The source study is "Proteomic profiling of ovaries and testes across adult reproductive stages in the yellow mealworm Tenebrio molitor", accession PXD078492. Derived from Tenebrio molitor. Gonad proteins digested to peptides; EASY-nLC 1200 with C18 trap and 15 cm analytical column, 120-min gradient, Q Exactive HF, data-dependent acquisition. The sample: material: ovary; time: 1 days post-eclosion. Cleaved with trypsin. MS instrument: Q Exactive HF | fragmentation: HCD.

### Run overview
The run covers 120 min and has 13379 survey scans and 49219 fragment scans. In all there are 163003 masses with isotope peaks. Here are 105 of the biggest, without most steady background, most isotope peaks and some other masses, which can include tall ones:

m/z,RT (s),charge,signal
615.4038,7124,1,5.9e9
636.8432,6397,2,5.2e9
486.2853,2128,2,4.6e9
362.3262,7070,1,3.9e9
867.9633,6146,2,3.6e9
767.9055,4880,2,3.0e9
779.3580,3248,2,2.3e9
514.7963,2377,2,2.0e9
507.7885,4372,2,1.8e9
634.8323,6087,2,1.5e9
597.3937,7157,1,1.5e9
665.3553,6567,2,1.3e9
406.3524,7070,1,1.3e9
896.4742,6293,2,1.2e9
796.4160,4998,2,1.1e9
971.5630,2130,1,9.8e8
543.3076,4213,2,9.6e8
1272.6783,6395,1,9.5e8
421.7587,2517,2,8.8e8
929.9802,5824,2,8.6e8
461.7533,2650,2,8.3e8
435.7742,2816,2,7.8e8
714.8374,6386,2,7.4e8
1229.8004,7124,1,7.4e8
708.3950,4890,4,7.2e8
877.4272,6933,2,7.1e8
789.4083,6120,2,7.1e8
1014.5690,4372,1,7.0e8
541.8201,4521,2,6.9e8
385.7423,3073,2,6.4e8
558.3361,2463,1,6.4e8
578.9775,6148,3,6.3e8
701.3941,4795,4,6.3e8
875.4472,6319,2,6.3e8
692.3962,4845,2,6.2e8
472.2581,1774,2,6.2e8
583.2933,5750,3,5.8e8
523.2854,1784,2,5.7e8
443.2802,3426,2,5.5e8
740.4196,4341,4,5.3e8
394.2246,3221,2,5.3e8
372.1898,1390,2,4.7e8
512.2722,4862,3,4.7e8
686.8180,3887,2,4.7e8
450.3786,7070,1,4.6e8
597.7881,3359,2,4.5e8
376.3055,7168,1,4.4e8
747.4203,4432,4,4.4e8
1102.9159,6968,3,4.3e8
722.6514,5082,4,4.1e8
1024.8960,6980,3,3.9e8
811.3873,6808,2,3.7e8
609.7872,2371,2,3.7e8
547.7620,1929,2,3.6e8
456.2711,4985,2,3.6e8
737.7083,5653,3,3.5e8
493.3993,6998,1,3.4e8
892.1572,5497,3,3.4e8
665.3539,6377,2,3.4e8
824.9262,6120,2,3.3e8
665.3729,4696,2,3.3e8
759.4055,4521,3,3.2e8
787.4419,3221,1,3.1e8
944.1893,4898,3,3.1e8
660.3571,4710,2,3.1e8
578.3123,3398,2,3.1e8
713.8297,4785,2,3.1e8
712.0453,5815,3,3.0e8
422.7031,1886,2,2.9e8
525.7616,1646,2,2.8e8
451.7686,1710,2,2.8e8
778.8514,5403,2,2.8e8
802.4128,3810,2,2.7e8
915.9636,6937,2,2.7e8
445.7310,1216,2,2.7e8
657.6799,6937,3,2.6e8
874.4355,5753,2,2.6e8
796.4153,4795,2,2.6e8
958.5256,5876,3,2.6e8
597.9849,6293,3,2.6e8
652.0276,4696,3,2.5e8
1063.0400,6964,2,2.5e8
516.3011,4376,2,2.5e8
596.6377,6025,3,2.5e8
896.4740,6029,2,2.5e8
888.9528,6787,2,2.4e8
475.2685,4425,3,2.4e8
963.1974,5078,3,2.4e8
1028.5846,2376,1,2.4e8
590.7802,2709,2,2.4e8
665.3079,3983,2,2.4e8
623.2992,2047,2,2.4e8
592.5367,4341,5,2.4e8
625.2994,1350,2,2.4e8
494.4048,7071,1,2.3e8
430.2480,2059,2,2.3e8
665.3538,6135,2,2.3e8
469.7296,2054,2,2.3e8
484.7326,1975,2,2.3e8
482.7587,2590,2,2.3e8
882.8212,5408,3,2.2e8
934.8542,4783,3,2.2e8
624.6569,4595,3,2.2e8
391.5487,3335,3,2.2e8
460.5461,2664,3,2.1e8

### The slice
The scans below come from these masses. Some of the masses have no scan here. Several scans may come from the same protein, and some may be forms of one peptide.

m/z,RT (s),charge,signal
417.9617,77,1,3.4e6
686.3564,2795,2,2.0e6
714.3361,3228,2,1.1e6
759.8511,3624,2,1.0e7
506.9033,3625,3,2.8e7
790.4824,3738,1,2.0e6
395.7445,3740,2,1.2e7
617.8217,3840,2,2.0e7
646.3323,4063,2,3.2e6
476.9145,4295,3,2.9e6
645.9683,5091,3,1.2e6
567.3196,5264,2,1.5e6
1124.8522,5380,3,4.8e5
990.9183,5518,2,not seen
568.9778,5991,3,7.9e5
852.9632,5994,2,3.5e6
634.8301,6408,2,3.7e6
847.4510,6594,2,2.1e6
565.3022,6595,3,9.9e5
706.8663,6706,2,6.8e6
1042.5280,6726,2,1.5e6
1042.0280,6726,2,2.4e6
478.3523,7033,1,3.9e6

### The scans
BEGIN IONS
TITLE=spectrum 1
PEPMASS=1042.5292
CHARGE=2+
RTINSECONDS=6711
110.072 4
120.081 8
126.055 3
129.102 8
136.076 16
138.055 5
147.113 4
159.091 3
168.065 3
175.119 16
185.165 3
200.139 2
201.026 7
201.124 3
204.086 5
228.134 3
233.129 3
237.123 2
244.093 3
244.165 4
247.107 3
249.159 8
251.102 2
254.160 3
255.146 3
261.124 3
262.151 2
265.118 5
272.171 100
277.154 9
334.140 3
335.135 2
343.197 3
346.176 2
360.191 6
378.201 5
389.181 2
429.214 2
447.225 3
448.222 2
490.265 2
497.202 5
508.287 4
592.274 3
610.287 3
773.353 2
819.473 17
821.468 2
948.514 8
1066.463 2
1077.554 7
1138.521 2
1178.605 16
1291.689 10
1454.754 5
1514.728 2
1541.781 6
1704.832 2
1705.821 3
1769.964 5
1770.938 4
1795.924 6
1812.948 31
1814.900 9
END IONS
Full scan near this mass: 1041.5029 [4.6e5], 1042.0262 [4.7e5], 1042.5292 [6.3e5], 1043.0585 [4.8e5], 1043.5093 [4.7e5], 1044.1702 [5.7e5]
Match: IYTYSYLTEEPTLGYLR isolated at M+2
Match confidence: 99%
What each peak is: {"imm(Y)": 136.076, "y1": 175.119, "a2": 249.159, "b2": 277.154, "b3-H2O": 360.191, "b3": 378.201, "y4": 508.287, "b5-H2O": 610.287, "b6-H2O": 773.353, "y7": 819.473, "y8": 948.514, "y9": 1077.554, "y10": 1178.605, "y11": 1291.689, "y12": 1454.754, "y13": 1541.781, "y14": 1704.832, "y14 M+1": 1705.821}

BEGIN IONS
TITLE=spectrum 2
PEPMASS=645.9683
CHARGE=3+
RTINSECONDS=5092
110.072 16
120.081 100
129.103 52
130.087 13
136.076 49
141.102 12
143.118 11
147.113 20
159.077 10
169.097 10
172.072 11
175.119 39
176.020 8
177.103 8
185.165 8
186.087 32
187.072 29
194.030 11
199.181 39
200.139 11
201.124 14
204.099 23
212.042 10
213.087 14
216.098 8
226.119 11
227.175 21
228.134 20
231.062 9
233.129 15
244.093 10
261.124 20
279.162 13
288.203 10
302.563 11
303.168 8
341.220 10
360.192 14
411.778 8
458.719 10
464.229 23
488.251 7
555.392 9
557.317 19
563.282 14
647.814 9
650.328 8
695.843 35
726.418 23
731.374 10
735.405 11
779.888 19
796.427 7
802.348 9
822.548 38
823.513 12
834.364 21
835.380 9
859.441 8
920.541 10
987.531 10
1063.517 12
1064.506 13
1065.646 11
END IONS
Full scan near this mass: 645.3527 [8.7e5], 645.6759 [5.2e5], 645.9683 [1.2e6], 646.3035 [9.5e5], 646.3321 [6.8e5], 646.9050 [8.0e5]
Match: DDFPAPPYPYTDPERR
Match confidence: 80%
Alternative assignments: another sequence or form [20%]
What each peak is: {"imm(F)": 120.081, "imm(Y)": 136.076, "y1": 175.119, "b2": 231.062, "y4^2+": 279.162, "y4": 557.317, "y11^2+": 695.843, "y13^2+": 779.888}

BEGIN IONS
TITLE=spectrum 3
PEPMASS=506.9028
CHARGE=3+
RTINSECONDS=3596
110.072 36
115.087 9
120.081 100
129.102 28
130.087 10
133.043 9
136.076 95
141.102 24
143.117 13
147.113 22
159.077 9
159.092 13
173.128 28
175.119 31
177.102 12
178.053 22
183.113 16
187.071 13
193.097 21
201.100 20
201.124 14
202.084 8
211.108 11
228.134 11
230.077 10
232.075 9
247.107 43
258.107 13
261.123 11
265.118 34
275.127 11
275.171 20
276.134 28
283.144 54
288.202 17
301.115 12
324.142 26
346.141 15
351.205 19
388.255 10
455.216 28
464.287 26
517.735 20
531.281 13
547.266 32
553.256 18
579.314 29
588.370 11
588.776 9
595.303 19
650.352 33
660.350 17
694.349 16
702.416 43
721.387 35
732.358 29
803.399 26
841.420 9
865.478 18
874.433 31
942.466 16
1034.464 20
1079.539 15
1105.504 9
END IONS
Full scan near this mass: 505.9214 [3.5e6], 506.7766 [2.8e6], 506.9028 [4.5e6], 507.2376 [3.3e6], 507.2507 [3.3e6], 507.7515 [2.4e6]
Match: LNDAAC(+57.02)AAHC(+57.02)LFR
Match confidence: 99%
What each peak is: {"imm(H)": 110.072, "imm(F)": 120.081, "imm(C(cam))": 133.043, "y1": 175.119, "b2-NH3": 211.108, "b2": 228.134, "DAA internal": 258.107, "NDA internal": 301.115, "y8^2+": 517.735, "y9^2+": 553.256, "y10^2+": 588.776, "y4": 595.303, "y5": 732.358, "y6": 803.399, "y7": 874.433, "y8": 1034.464, "y9": 1105.504}

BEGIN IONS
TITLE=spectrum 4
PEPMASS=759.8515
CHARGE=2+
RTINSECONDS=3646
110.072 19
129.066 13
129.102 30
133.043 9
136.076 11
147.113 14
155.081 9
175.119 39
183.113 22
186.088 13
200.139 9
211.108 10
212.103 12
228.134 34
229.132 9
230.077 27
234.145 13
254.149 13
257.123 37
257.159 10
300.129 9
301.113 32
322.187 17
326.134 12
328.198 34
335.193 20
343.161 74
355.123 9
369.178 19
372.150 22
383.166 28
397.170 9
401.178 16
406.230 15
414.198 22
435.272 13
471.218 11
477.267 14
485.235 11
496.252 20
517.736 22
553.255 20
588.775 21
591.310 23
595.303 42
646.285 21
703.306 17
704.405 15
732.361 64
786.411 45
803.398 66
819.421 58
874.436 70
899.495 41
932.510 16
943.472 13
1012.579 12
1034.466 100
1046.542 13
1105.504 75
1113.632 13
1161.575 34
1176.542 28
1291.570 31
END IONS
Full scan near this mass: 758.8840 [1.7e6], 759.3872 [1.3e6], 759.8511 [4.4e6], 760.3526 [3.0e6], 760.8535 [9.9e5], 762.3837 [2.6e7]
Same neutral mass as scan 3, in a different charge state. Shared peaks include that scan's y5, y6, y7, y8, y8^2+, y9, y9^2+ and y10^2+.
Match: LNDAAC(+57.02)AAHC(+57.02)LFR
Match confidence: 99%
What each peak is: {"imm(H)": 110.072, "imm(C(cam))": 133.043, "y1": 175.119, "a2": 200.139, "b2-NH3": 211.108, "b2": 228.134, "ND internal": 230.077, "NDA internal": 301.113, "y2": 322.187, "b3-NH3": 326.134, "b3": 343.161, "NDAA internal": 372.150, "b4-NH3": 397.170, "b4": 414.198, "y3": 435.272, "b5": 485.235, "y8^2+": 517.736, "y9^2+": 553.255, "y10^2+": 588.775, "y4": 595.303, "y11^2+": 646.285, "y12^2+": 703.306, "y5": 732.361, "y6": 803.398, "y7": 874.436, "y8": 1034.466, "y9": 1105.504, "y10": 1176.542, "y11": 1291.570}

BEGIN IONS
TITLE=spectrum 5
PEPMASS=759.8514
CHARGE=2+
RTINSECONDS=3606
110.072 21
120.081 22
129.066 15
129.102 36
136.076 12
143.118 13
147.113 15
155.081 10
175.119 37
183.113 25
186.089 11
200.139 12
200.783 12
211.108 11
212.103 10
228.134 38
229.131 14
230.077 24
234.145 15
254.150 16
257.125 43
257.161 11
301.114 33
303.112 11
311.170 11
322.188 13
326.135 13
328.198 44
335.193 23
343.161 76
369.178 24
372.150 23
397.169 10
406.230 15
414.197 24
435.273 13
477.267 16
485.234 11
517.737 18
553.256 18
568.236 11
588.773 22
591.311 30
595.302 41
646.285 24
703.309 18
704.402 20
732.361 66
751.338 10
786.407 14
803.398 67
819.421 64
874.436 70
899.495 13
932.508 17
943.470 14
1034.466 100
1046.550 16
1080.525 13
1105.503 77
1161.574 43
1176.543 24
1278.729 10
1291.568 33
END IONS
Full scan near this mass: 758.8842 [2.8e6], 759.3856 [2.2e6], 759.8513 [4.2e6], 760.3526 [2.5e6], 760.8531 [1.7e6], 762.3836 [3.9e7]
The same precursor as scan 4. Shared peaks include scan 4's y8^2+, y9, y9^2+, y10, y10^2+, y11, y11^2+ and y12^2+.
Match: LNDAAC(+57.02)AAHC(+57.02)LFR
Match confidence: 99%
What each peak is: {"imm(H)": 110.072, "imm(F)": 120.081, "y1": 175.119, "a2": 200.139, "b2-NH3": 211.108, "b2": 228.134, "ND internal": 230.077, "NDA internal": 301.114, "AAC(+57.02) internal": 303.112, "y2": 322.188, "b3-NH3": 326.135, "b3": 343.161, "NDAA internal": 372.150, "b4-NH3": 397.169, "b4": 414.197, "y3": 435.273, "b5": 485.234, "y8^2+": 517.737, "y9^2+": 553.256, "y10^2+": 588.773, "y4": 595.302, "y11^2+": 646.285, "y12^2+": 703.309, "y5": 732.361, "p-NH3^2+": 751.338, "y6": 803.398, "y7": 874.436, "y8": 1034.466, "y9": 1105.503, "y10": 1176.543, "y11": 1291.568}

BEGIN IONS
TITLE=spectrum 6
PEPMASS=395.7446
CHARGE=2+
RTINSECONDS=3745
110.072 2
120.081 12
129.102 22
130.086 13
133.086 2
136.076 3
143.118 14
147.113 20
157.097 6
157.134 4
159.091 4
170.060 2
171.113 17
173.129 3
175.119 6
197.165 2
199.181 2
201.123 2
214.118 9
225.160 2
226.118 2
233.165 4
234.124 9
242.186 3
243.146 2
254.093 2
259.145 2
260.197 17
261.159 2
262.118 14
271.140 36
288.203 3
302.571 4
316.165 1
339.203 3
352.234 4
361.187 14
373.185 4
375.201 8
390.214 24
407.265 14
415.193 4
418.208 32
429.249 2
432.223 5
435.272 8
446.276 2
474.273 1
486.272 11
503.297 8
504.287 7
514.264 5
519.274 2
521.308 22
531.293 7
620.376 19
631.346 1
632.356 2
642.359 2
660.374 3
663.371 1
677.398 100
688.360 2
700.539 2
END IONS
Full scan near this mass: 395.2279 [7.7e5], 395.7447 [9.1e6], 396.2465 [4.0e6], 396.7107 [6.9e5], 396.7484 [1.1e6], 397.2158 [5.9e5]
Match: LGVNFIK
Match confidence: 99%
What each peak is: {"imm(F)": 120.081, "y1-H2O": 129.102, "y1-NH3": 130.086, "a2": 143.118, "y1": 147.113, "GV internal": 157.097, "b2": 171.113, "VN internal": 214.118, "NF-CO internal": 234.124, "a3": 242.186, "y2": 260.197, "y4^2+": 261.159, "NF internal": 262.118, "GVN internal": 271.140, "y6^2+": 339.203, "VNF internal": 361.187, "NFI internal": 375.201, "y3": 407.265, "GVNF internal": 418.208, "VNFI internal": 474.273, "y4-H2O": 503.297, "y4-NH3": 504.287, "b5-NH3": 514.264, "y4": 521.308, "b5": 531.293, "y5": 620.376, "y6-NH3": 660.374, "y6": 677.398}

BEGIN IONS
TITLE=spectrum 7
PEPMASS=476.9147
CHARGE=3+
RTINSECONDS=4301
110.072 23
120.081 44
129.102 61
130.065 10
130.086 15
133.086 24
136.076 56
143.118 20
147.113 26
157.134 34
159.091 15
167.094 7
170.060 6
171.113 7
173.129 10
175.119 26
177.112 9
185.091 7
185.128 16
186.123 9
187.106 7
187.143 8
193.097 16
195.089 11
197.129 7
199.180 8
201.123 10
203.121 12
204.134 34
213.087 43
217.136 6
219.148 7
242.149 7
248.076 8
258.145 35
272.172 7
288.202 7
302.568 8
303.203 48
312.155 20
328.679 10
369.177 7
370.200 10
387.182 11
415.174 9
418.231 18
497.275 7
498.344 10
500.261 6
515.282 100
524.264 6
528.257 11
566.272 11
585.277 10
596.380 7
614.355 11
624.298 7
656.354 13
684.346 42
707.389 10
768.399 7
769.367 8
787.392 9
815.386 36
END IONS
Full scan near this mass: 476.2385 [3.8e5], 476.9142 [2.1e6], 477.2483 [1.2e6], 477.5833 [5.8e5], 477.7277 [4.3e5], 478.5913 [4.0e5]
Match: GYGHIGVMVPDVGK
Match confidence: 99%
What each peak is: {"imm(H)": 110.072, "y1-H2O": 129.102, "y1-NH3": 130.086, "imm(Y)": 136.076, "IG-CO internal": 143.118, "y1": 147.113, "GH-CO internal": 167.094, "IG internal": 171.113, "PD-CO internal": 185.091, "y2-H2O": 186.123, "y2-NH3": 187.106, "a2": 193.097, "GH internal": 195.089, "VP internal": 197.129, "y2": 204.134, "PD internal": 213.087, "y5^2+": 258.145, "y3": 303.203, "VPD internal": 312.155, "PDVG internal": 369.177, "b4": 415.174, "y4": 418.231, "y5-H2O": 497.275, "a5": 500.261, "y5": 515.282, "b5": 528.257, "b6": 585.277, "y6": 614.355, "a7": 656.354, "b7": 684.346, "a8": 787.392, "b8": 815.386}

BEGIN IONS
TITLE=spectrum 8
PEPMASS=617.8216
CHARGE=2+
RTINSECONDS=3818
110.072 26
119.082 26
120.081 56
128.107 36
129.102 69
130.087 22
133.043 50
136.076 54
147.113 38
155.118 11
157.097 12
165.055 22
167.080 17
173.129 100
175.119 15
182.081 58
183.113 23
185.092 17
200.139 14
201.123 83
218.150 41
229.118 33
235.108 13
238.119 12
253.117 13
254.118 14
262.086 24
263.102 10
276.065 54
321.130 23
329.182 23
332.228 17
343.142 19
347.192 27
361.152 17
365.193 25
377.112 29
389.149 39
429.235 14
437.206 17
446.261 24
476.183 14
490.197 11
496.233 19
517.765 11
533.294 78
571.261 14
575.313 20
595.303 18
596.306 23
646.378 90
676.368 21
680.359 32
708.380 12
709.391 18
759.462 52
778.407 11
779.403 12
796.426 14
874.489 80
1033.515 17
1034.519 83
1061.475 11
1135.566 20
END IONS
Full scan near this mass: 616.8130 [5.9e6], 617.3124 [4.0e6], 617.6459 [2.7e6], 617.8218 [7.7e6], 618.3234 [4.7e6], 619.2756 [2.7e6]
Match: VTC(+57.02)DILSVEAK
Match confidence: 99%
What each peak is: {"y1-H2O": 129.102, "y1-NH3": 130.087, "imm(C(cam))": 133.043, "y1": 147.113, "a2": 173.129, "b2-H2O": 183.113, "y2-H2O": 200.139, "b2": 201.123, "y2": 218.150, "DI internal": 229.118, "TC(+57.02) internal": 262.086, "C(+57.02)D internal": 276.065, "y3-H2O": 329.182, "b3-H2O": 343.142, "y3": 347.192, "b3": 361.152, "TC(+57.02)D internal": 377.112, "C(+57.02)DI internal": 389.149, "y4-NH3": 429.235, "y4": 446.261, "b4": 476.183, "TC(+57.02)DI internal": 490.197, "y9^2+": 517.765, "y5": 533.294, "y6": 646.378, "y7": 759.462, "y8": 874.489, "y9": 1034.519, "y10": 1135.566}
Apparently also in the isolation window: VQHMVISPSAY, charge 2, m/z 616.31; its peaks: y1 182.081, y2 253.117, b3 365.193, y4 437.206, b4 496.233, b5 595.303

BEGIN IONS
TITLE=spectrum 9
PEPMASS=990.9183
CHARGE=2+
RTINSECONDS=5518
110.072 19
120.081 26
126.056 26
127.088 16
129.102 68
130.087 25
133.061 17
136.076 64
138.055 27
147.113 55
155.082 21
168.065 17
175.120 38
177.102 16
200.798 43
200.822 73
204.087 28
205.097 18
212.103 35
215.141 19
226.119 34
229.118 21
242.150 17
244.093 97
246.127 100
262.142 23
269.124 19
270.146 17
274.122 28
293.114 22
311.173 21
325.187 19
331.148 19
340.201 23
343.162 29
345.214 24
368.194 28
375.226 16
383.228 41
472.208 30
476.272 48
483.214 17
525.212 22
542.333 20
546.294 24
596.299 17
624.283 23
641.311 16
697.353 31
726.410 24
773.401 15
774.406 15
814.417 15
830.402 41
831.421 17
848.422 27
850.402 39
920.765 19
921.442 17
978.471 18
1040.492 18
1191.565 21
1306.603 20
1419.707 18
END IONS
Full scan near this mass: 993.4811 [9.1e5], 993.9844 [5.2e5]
Match: no confident match

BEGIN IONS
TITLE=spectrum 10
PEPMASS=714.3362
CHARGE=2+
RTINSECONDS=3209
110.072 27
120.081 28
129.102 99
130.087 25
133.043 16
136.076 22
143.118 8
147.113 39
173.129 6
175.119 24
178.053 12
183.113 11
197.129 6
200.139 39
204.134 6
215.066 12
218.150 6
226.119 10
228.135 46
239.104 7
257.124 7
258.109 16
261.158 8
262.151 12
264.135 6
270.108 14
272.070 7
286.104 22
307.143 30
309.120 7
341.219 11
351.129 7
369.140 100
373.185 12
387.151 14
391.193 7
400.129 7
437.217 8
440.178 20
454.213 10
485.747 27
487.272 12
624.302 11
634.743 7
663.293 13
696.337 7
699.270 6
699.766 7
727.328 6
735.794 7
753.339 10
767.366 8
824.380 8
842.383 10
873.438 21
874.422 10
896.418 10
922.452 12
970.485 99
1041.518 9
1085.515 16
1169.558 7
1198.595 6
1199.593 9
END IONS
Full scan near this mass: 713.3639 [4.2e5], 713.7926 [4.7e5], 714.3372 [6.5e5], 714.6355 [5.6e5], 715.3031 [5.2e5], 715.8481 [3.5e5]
Match: (+42.01)-GDATAPPISNDEAK
Match confidence: 99%
What each peak is: {"y1-H2O": 129.102, "y1-NH3": 130.087, "y1": 147.113, "y2-H2O": 200.139, "b2": 215.066, "y2": 218.150, "a3": 258.109, "b3": 286.104, "b4-H2O": 369.140, "b4": 387.151, "y8^2+": 437.217, "b5-H2O": 440.178, "y9^2+": 485.747, "PPISND internal": 624.302, "y6": 663.293, "y8": 873.438, "y9": 970.485, "y10": 1041.518}

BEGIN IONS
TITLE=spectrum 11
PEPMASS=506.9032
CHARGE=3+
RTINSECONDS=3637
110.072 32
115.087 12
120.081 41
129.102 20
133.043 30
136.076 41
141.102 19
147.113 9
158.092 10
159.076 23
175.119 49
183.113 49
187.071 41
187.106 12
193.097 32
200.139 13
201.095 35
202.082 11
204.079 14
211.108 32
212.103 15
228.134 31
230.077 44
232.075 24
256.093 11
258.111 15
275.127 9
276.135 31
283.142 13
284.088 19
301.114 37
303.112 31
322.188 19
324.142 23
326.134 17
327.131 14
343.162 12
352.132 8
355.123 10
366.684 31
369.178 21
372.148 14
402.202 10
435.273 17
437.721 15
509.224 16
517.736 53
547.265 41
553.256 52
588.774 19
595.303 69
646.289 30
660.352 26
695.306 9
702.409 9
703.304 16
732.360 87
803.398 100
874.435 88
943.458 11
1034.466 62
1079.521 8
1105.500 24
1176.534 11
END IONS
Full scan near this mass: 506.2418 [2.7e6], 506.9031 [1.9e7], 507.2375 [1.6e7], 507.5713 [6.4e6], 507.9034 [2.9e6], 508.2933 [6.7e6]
The same neutral mass as scan 5, at another charge. The peaks in common include that scan's y8, y8^2+, y9, y9^2+, y10, y10^2+, y11^2+ and y12^2+.
Match: LNDAAC(+57.02)AAHC(+57.02)LFR
Match confidence: 99%
What each peak is: {"imm(H)": 110.072, "imm(F)": 120.081, "imm(C(cam))": 133.043, "y1-NH3": 158.092, "DA-CO internal": 159.076, "y1": 175.119, "DA internal": 187.071, "a2": 200.139, "ND-CO internal": 202.082, "AC(+57.02)-CO internal": 204.079, "b2-NH3": 211.108, "b2": 228.134, "ND internal": 230.077, "AC(+57.02) internal": 232.075, "NDA internal": 301.114, "AAC(+57.02) internal": 303.112, "y2": 322.188, "b3-NH3": 326.134, "b3": 343.162, "y5^2+": 366.684, "NDAA internal": 372.148, "y6^2+": 402.202, "y3": 435.273, "y7^2+": 437.721, "y8-NH3^2+": 509.224, "y8^2+": 517.736, "y9^2+": 553.256, "y10^2+": 588.774, "y4": 595.303, "y11^2+": 646.289, "y12^2+": 703.304, "y5": 732.360, "y6": 803.398, "y7": 874.435, "y8": 1034.466, "y9": 1105.500, "y10": 1176.534}

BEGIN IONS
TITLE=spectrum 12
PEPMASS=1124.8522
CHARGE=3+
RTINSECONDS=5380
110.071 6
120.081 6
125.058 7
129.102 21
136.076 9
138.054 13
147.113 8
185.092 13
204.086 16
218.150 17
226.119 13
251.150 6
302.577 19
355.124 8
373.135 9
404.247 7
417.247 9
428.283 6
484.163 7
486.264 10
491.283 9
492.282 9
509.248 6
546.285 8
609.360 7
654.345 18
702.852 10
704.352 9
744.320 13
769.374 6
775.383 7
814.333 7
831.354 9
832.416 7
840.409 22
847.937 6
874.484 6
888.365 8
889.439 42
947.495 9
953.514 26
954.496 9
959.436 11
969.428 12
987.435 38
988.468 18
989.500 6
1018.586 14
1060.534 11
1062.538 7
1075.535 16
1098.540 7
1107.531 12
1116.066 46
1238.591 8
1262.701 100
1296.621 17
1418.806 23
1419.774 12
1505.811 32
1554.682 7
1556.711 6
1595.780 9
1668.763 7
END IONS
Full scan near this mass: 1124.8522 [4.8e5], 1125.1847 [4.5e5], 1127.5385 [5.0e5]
Match: unknown

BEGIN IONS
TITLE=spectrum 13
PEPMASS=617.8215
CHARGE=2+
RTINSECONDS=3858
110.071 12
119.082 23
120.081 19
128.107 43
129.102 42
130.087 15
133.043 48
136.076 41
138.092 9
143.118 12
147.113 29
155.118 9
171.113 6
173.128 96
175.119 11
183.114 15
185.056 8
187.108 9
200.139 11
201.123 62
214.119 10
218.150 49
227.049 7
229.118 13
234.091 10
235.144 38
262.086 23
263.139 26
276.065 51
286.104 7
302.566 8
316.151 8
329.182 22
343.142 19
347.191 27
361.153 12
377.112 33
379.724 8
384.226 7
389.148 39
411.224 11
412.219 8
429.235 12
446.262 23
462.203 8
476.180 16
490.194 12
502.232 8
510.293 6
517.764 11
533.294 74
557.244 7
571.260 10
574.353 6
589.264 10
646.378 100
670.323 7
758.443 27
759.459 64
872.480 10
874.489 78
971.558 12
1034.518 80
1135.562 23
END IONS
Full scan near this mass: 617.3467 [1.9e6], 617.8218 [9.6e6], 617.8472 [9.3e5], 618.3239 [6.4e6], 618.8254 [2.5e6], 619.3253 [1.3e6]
The same precursor as scan 8. Recurring here: that scan's y4, y5, y6, y7, y8, y9, y9^2+ and y10.
Match: VTC(+57.02)DILSVEAK
Match confidence: 99%
What each peak is: {"y1-H2O": 129.102, "y1-NH3": 130.087, "imm(C(cam))": 133.043, "y1": 147.113, "a2": 173.128, "b2-H2O": 183.114, "SV internal": 187.108, "y2-H2O": 200.139, "b2": 201.123, "y2": 218.150, "DI internal": 229.118, "TC(+57.02)-CO internal": 234.091, "TC(+57.02) internal": 262.086, "C(+57.02)D internal": 276.065, "SVE internal": 316.151, "y3-H2O": 329.182, "b3-H2O": 343.142, "y3": 347.191, "b3": 361.153, "TC(+57.02)D internal": 377.112, "C(+57.02)DI internal": 389.148, "y4-NH3": 429.235, "y4": 446.262, "b4": 476.180, "TC(+57.02)DI internal": 490.194, "C(+57.02)DIL internal": 502.232, "y9^2+": 517.764, "y5": 533.294, "b5-H2O": 571.260, "b5": 589.264, "y6": 646.378, "y7": 759.459, "y8": 874.489, "y9": 1034.518, "y10": 1135.562}
Apparently also in the isolation window: YVVNPSGGLISK, charge 2, m/z 617.35; its peaks: b2 263.139, y6 574.353, y8 758.443, y9 872.480, y10 971.558

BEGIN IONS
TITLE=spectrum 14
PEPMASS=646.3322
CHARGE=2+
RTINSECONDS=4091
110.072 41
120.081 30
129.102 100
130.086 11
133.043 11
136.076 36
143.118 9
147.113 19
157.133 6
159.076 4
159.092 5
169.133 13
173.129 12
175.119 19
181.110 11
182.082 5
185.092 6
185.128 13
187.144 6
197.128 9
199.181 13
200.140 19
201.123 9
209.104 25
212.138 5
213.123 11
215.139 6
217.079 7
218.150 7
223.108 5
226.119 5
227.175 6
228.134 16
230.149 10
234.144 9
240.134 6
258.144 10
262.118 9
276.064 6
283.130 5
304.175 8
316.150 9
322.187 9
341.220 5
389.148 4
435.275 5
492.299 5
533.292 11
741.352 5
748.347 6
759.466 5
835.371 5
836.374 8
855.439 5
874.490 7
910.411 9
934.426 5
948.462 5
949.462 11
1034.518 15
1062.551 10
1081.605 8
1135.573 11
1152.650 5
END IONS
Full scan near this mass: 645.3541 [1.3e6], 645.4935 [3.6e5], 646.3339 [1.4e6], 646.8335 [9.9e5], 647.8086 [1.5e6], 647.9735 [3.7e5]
Relative to scan 8, this peptide measures about 57.02 Da heavier. The peaks in common include that scan's y1, y2, y5, y7, y8, y9 and y10. Shifted by that mass: that scan's b2 to 258.144.
Match: (+57.02)-VTC(+57.02)DILSVEAK
Match confidence: 85%
Alternative assignments: another sequence or form [15%]
What each peak is: {"a1": 129.102, "y1-NH3": 130.086, "imm(C(cam))": 133.043, "y1": 147.113, "y2-H2O": 200.140, "y2-NH3": 201.123, "y2": 218.150, "a2": 230.149, "b2-H2O": 240.134, "b2": 258.144, "SVE internal": 316.150, "C(+57.02)DI internal": 389.148, "y5": 533.292, "b6-H2O": 741.352, "y7": 759.466, "y8": 874.490, "y9": 1034.518, "y10": 1135.573}

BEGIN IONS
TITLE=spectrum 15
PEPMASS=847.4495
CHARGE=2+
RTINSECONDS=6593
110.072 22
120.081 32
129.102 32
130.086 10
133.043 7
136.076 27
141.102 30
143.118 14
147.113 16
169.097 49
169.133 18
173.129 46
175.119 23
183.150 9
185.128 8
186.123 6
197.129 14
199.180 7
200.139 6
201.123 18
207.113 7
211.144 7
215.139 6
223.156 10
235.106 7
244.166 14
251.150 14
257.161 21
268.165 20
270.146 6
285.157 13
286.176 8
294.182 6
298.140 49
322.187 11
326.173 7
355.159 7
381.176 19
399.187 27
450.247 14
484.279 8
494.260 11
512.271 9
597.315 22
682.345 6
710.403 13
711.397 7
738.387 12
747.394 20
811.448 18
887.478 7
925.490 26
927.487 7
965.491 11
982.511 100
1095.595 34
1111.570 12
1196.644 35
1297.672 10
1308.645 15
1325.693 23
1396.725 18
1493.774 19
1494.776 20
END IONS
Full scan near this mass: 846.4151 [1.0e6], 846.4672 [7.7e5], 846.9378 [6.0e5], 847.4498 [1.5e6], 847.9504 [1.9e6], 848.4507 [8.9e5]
Match: TVPAETLGNTLFQFR
Match confidence: 99%
What each peak is: {"imm(F)": 120.081, "PA-CO internal": 141.102, "PA internal": 169.097, "VP-CO internal": 169.133, "a2": 173.129, "y1": 175.119, "VP internal": 197.129, "b2": 201.123, "TL internal": 215.139, "VPA internal": 268.165, "LGN internal": 285.157, "PAE internal": 298.140, "y2": 322.187, "PAET internal": 399.187, "y3": 450.247, "PAETL internal": 512.271, "y4": 597.315, "y5": 710.403, "y13-H2O^2+": 738.387, "y13^2+": 747.394, "y6": 811.448, "y7": 925.490, "y8-NH3": 965.491, "y8": 982.511, "y9": 1095.595, "y10": 1196.644, "y11": 1325.693, "y12": 1396.725, "y13": 1493.774, "y13 M+1": 1494.776}

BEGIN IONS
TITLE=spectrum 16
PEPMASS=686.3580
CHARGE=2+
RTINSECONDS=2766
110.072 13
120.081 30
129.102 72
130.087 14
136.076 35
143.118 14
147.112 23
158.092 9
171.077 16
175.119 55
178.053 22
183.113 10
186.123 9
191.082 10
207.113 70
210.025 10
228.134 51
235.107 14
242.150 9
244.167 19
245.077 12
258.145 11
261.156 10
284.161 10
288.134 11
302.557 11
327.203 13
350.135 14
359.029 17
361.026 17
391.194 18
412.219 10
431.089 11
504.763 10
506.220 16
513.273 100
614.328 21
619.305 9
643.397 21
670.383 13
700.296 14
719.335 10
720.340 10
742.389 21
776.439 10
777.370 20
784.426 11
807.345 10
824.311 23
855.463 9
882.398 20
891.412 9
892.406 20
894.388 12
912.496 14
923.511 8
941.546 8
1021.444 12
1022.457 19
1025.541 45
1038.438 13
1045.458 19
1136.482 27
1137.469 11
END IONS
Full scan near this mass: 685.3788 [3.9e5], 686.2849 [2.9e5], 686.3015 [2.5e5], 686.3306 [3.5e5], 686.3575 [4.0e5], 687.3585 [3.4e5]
Match: no confident match

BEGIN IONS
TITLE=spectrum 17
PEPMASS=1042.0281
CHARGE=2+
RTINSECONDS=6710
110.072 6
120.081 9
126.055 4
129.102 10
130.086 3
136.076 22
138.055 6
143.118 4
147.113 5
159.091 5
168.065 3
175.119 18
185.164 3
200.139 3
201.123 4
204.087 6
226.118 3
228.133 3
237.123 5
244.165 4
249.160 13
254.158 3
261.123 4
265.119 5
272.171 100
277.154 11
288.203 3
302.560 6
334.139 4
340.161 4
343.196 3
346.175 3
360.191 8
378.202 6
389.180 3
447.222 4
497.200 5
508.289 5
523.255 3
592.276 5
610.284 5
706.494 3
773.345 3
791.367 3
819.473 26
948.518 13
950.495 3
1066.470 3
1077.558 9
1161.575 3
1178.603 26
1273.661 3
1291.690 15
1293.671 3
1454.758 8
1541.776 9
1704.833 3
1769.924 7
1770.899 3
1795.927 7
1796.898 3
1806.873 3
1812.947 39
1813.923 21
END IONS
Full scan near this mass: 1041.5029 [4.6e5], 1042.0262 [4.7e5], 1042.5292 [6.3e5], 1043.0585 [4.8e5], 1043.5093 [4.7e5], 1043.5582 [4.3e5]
Match: IYTYSYLTEEPTLGYLR isolated at M+1
Match confidence: 99%
What each peak is: {"imm(Y)": 136.076, "y1": 175.119, "a2": 249.160, "b2": 277.154, "y2": 288.203, "b3-H2O": 360.191, "b3": 378.202, "y4": 508.289, "b4-H2O": 523.255, "b5-H2O": 610.284, "b6-H2O": 773.345, "b6": 791.367, "y7": 819.473, "y8": 948.518, "y9": 1077.558, "y10-NH3": 1161.575, "y10": 1178.603, "y11": 1291.690, "y12": 1454.758, "y13": 1541.776, "y14": 1704.833}

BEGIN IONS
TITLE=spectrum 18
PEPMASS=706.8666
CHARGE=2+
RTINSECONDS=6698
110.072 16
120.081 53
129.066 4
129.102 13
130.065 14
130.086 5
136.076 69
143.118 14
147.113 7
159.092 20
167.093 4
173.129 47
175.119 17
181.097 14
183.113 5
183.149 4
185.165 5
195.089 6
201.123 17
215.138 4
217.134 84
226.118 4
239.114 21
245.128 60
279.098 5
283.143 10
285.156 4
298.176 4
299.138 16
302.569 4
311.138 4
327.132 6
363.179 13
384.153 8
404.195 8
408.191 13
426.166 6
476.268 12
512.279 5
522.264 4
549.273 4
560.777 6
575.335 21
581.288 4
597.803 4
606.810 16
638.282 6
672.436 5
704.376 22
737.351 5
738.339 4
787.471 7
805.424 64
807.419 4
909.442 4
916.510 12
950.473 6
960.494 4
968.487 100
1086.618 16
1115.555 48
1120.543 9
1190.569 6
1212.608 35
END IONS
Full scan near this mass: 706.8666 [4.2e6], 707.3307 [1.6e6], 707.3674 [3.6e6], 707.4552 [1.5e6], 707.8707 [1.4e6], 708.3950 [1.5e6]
Match: SLPFYTEVLGMR
Match confidence: 99%
What each peak is: {"imm(F)": 120.081, "imm(Y)": 136.076, "a2": 173.129, "y1": 175.119, "b2-H2O": 183.113, "b2": 201.123, "PF-CO internal": 217.134, "PF internal": 245.128, "FY-CO internal": 283.143, "b3": 298.176, "FY internal": 311.138, "y3": 363.179, "PFY internal": 408.191, "y4": 476.268, "y9-H2O^2+": 549.273, "y5": 575.335, "y10-H2O^2+": 597.803, "y10^2+": 606.810, "PFYTE internal": 638.282, "y6": 704.376, "PFYTEV internal": 737.351, "y7": 805.424, "y8-H2O": 950.473, "y8": 968.487, "y9": 1115.555, "y10": 1212.608}

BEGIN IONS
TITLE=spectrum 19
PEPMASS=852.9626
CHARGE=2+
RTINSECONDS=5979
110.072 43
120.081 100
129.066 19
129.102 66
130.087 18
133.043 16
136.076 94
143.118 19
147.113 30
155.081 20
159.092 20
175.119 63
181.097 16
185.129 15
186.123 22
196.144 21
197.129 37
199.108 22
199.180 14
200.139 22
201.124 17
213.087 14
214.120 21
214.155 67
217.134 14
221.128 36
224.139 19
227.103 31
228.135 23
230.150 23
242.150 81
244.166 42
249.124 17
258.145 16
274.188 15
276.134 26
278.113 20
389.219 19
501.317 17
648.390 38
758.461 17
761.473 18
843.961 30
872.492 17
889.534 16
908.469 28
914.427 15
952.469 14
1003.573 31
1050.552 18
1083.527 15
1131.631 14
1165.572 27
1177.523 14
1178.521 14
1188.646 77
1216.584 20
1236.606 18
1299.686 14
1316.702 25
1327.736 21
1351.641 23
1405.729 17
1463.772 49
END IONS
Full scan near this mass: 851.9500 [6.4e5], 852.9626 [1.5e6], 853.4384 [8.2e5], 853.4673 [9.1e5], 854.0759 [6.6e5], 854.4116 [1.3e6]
Match: QIFQGQNQIFQVVR
Match confidence: 99%
What each peak is: {"imm(F)": 120.081, "y1": 175.119, "a2": 214.155, "b2-H2O": 224.139, "b2": 242.150, "y2": 274.188, "b3": 389.219, "y4": 501.317, "y5": 648.390, "y6": 761.473, "p-H2O^2+": 843.961, "y7-NH3": 872.492, "y7": 889.534, "y8": 1003.573, "y9": 1131.631, "y10": 1188.646, "y11-NH3": 1299.686, "y11": 1316.702, "y12": 1463.772}

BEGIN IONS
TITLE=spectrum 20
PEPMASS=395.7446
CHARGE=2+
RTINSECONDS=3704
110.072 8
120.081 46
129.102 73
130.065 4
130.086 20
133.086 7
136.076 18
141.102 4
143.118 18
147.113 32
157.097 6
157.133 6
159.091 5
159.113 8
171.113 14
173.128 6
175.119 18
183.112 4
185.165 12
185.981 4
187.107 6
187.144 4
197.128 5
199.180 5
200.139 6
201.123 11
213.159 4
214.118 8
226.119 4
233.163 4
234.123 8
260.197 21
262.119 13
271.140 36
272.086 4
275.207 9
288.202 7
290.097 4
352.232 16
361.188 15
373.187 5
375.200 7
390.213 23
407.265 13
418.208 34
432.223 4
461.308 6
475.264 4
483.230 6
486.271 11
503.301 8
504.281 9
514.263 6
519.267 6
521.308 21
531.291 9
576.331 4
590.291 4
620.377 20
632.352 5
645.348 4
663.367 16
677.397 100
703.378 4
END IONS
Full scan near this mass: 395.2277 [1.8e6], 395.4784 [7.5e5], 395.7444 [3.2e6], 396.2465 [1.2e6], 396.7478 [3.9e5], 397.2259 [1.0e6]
The same precursor as scan 6. Recurring here: that scan's b2, b5, y1, y2, y3, y4, y5 and y6.
Match: LGVNFIK
Match confidence: 99%
What each peak is: {"imm(F)": 120.081, "y1-H2O": 129.102, "y1-NH3": 130.086, "a2": 143.118, "y1": 147.113, "b2": 171.113, "y2": 260.197, "GVN internal": 271.140, "VNF internal": 361.188, "NFI internal": 375.200, "y3": 407.265, "GVNF internal": 418.208, "y4-H2O": 503.301, "y4-NH3": 504.281, "b5-NH3": 514.263, "y4": 521.308, "b5": 531.291, "y5": 620.377, "y6": 677.397}

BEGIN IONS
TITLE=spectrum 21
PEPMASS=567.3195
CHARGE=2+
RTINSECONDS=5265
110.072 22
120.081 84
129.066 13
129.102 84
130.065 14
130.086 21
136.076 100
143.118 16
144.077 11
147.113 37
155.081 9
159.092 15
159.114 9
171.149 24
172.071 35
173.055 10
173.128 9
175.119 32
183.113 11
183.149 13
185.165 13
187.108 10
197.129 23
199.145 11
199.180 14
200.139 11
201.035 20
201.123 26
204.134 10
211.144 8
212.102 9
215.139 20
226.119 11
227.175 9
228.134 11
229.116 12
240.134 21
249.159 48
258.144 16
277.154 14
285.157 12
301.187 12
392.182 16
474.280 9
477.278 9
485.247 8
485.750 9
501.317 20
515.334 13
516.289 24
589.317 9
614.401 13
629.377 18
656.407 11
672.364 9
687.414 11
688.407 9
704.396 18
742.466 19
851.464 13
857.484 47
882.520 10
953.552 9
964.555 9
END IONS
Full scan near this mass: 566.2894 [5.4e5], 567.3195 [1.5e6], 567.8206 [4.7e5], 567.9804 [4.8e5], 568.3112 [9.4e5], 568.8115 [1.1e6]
Match: YLDLILNNR
Match confidence: 98%
What each peak is: {"imm(Y)": 136.076, "y1": 175.119, "a2": 249.159, "b2": 277.154, "b3": 392.182, "y8-NH3^2+": 477.278, "y4": 516.289, "y5": 629.377, "y6": 742.466, "y7": 857.484, "y8-NH3": 953.552}

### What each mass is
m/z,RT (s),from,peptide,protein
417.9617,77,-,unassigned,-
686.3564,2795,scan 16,unassigned,-
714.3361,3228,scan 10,(+42.01)-GDATAPPISNDEAK,lactoylglutathione lyase (A0A8J6L314)
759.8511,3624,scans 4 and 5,LNDAAC(+57.02)AAHC(+57.02)LFR,Tenecin-1 (Q27023)
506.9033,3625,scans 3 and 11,LNDAAC(+57.02)AAHC(+57.02)LFR,Tenecin-1 (Q27023)
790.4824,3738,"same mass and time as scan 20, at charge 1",LGVNFIK,lactoylglutathione lyase (A0A8J6L314)
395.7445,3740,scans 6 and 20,LGVNFIK,lactoylglutathione lyase (A0A8J6L314)
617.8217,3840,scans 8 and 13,VTC(+57.02)DILSVEAK,Tenecin-1 (Q27023)
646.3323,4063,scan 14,(+57.02)-VTC(+57.02)DILSVEAK,Tenecin-1 (Q27023)
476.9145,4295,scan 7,GYGHIGVMVPDVGK,lactoylglutathione lyase (A0A8J6L314)
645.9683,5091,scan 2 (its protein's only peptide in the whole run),DDFPAPPYPYTDPERR (uncertain),"LIM zinc-binding domain-containing protein (A0A8J6HMV7), if the peptide is right (rests on one peptide)"
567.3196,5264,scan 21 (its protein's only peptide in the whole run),YLDLILNNR,Lysine--tRNA ligase (A0A8J6HKN8) (rests on one peptide)
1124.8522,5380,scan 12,unassigned,-
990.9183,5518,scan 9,unassigned,-
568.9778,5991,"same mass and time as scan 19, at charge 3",QIFQGQNQIFQVVR,BTB/POZ domain-containing protein 9 (A0A8J6H9W6)
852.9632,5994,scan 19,QIFQGQNQIFQVVR,BTB/POZ domain-containing protein 9 (A0A8J6H9W6)
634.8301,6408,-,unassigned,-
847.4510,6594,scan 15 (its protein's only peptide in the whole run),TVPAETLGNTLFQFR,Carboxylesterase type B domain-containing protein (A0A8J6H939) (rests on one peptide)
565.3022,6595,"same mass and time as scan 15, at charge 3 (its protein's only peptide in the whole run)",TVPAETLGNTLFQFR,Carboxylesterase type B domain-containing protein (A0A8J6H939) (rests on one peptide)
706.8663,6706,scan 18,SLPFYTEVLGMR,lactoylglutathione lyase (A0A8J6L314)
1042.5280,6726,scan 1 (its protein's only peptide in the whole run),IYTYSYLTEEPTLGYLR isolated at M+2,LIM zinc-binding domain-containing protein (A0A8J6HMV7) (rests on one peptide)
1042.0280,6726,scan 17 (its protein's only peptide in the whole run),IYTYSYLTEEPTLGYLR isolated at M+1,LIM zinc-binding domain-containing protein (A0A8J6HMV7) (rests on one peptide)
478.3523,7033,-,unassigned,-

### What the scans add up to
- Scans 3, 4, 5, 8, 11, 13 and 14: 2 peptides of Tenecin-1 (Q27023). These scans cover residues 42-52 and 56-68 of its 84 residues.
- Scans 6, 7, 10, 18 and 20: 4 peptides of lactoylglutathione lyase (GEV33_012962, A0A8J6L314). These scans cover residues 2-15, 43-54, 124-137 and 145-151 of its 1055 residues.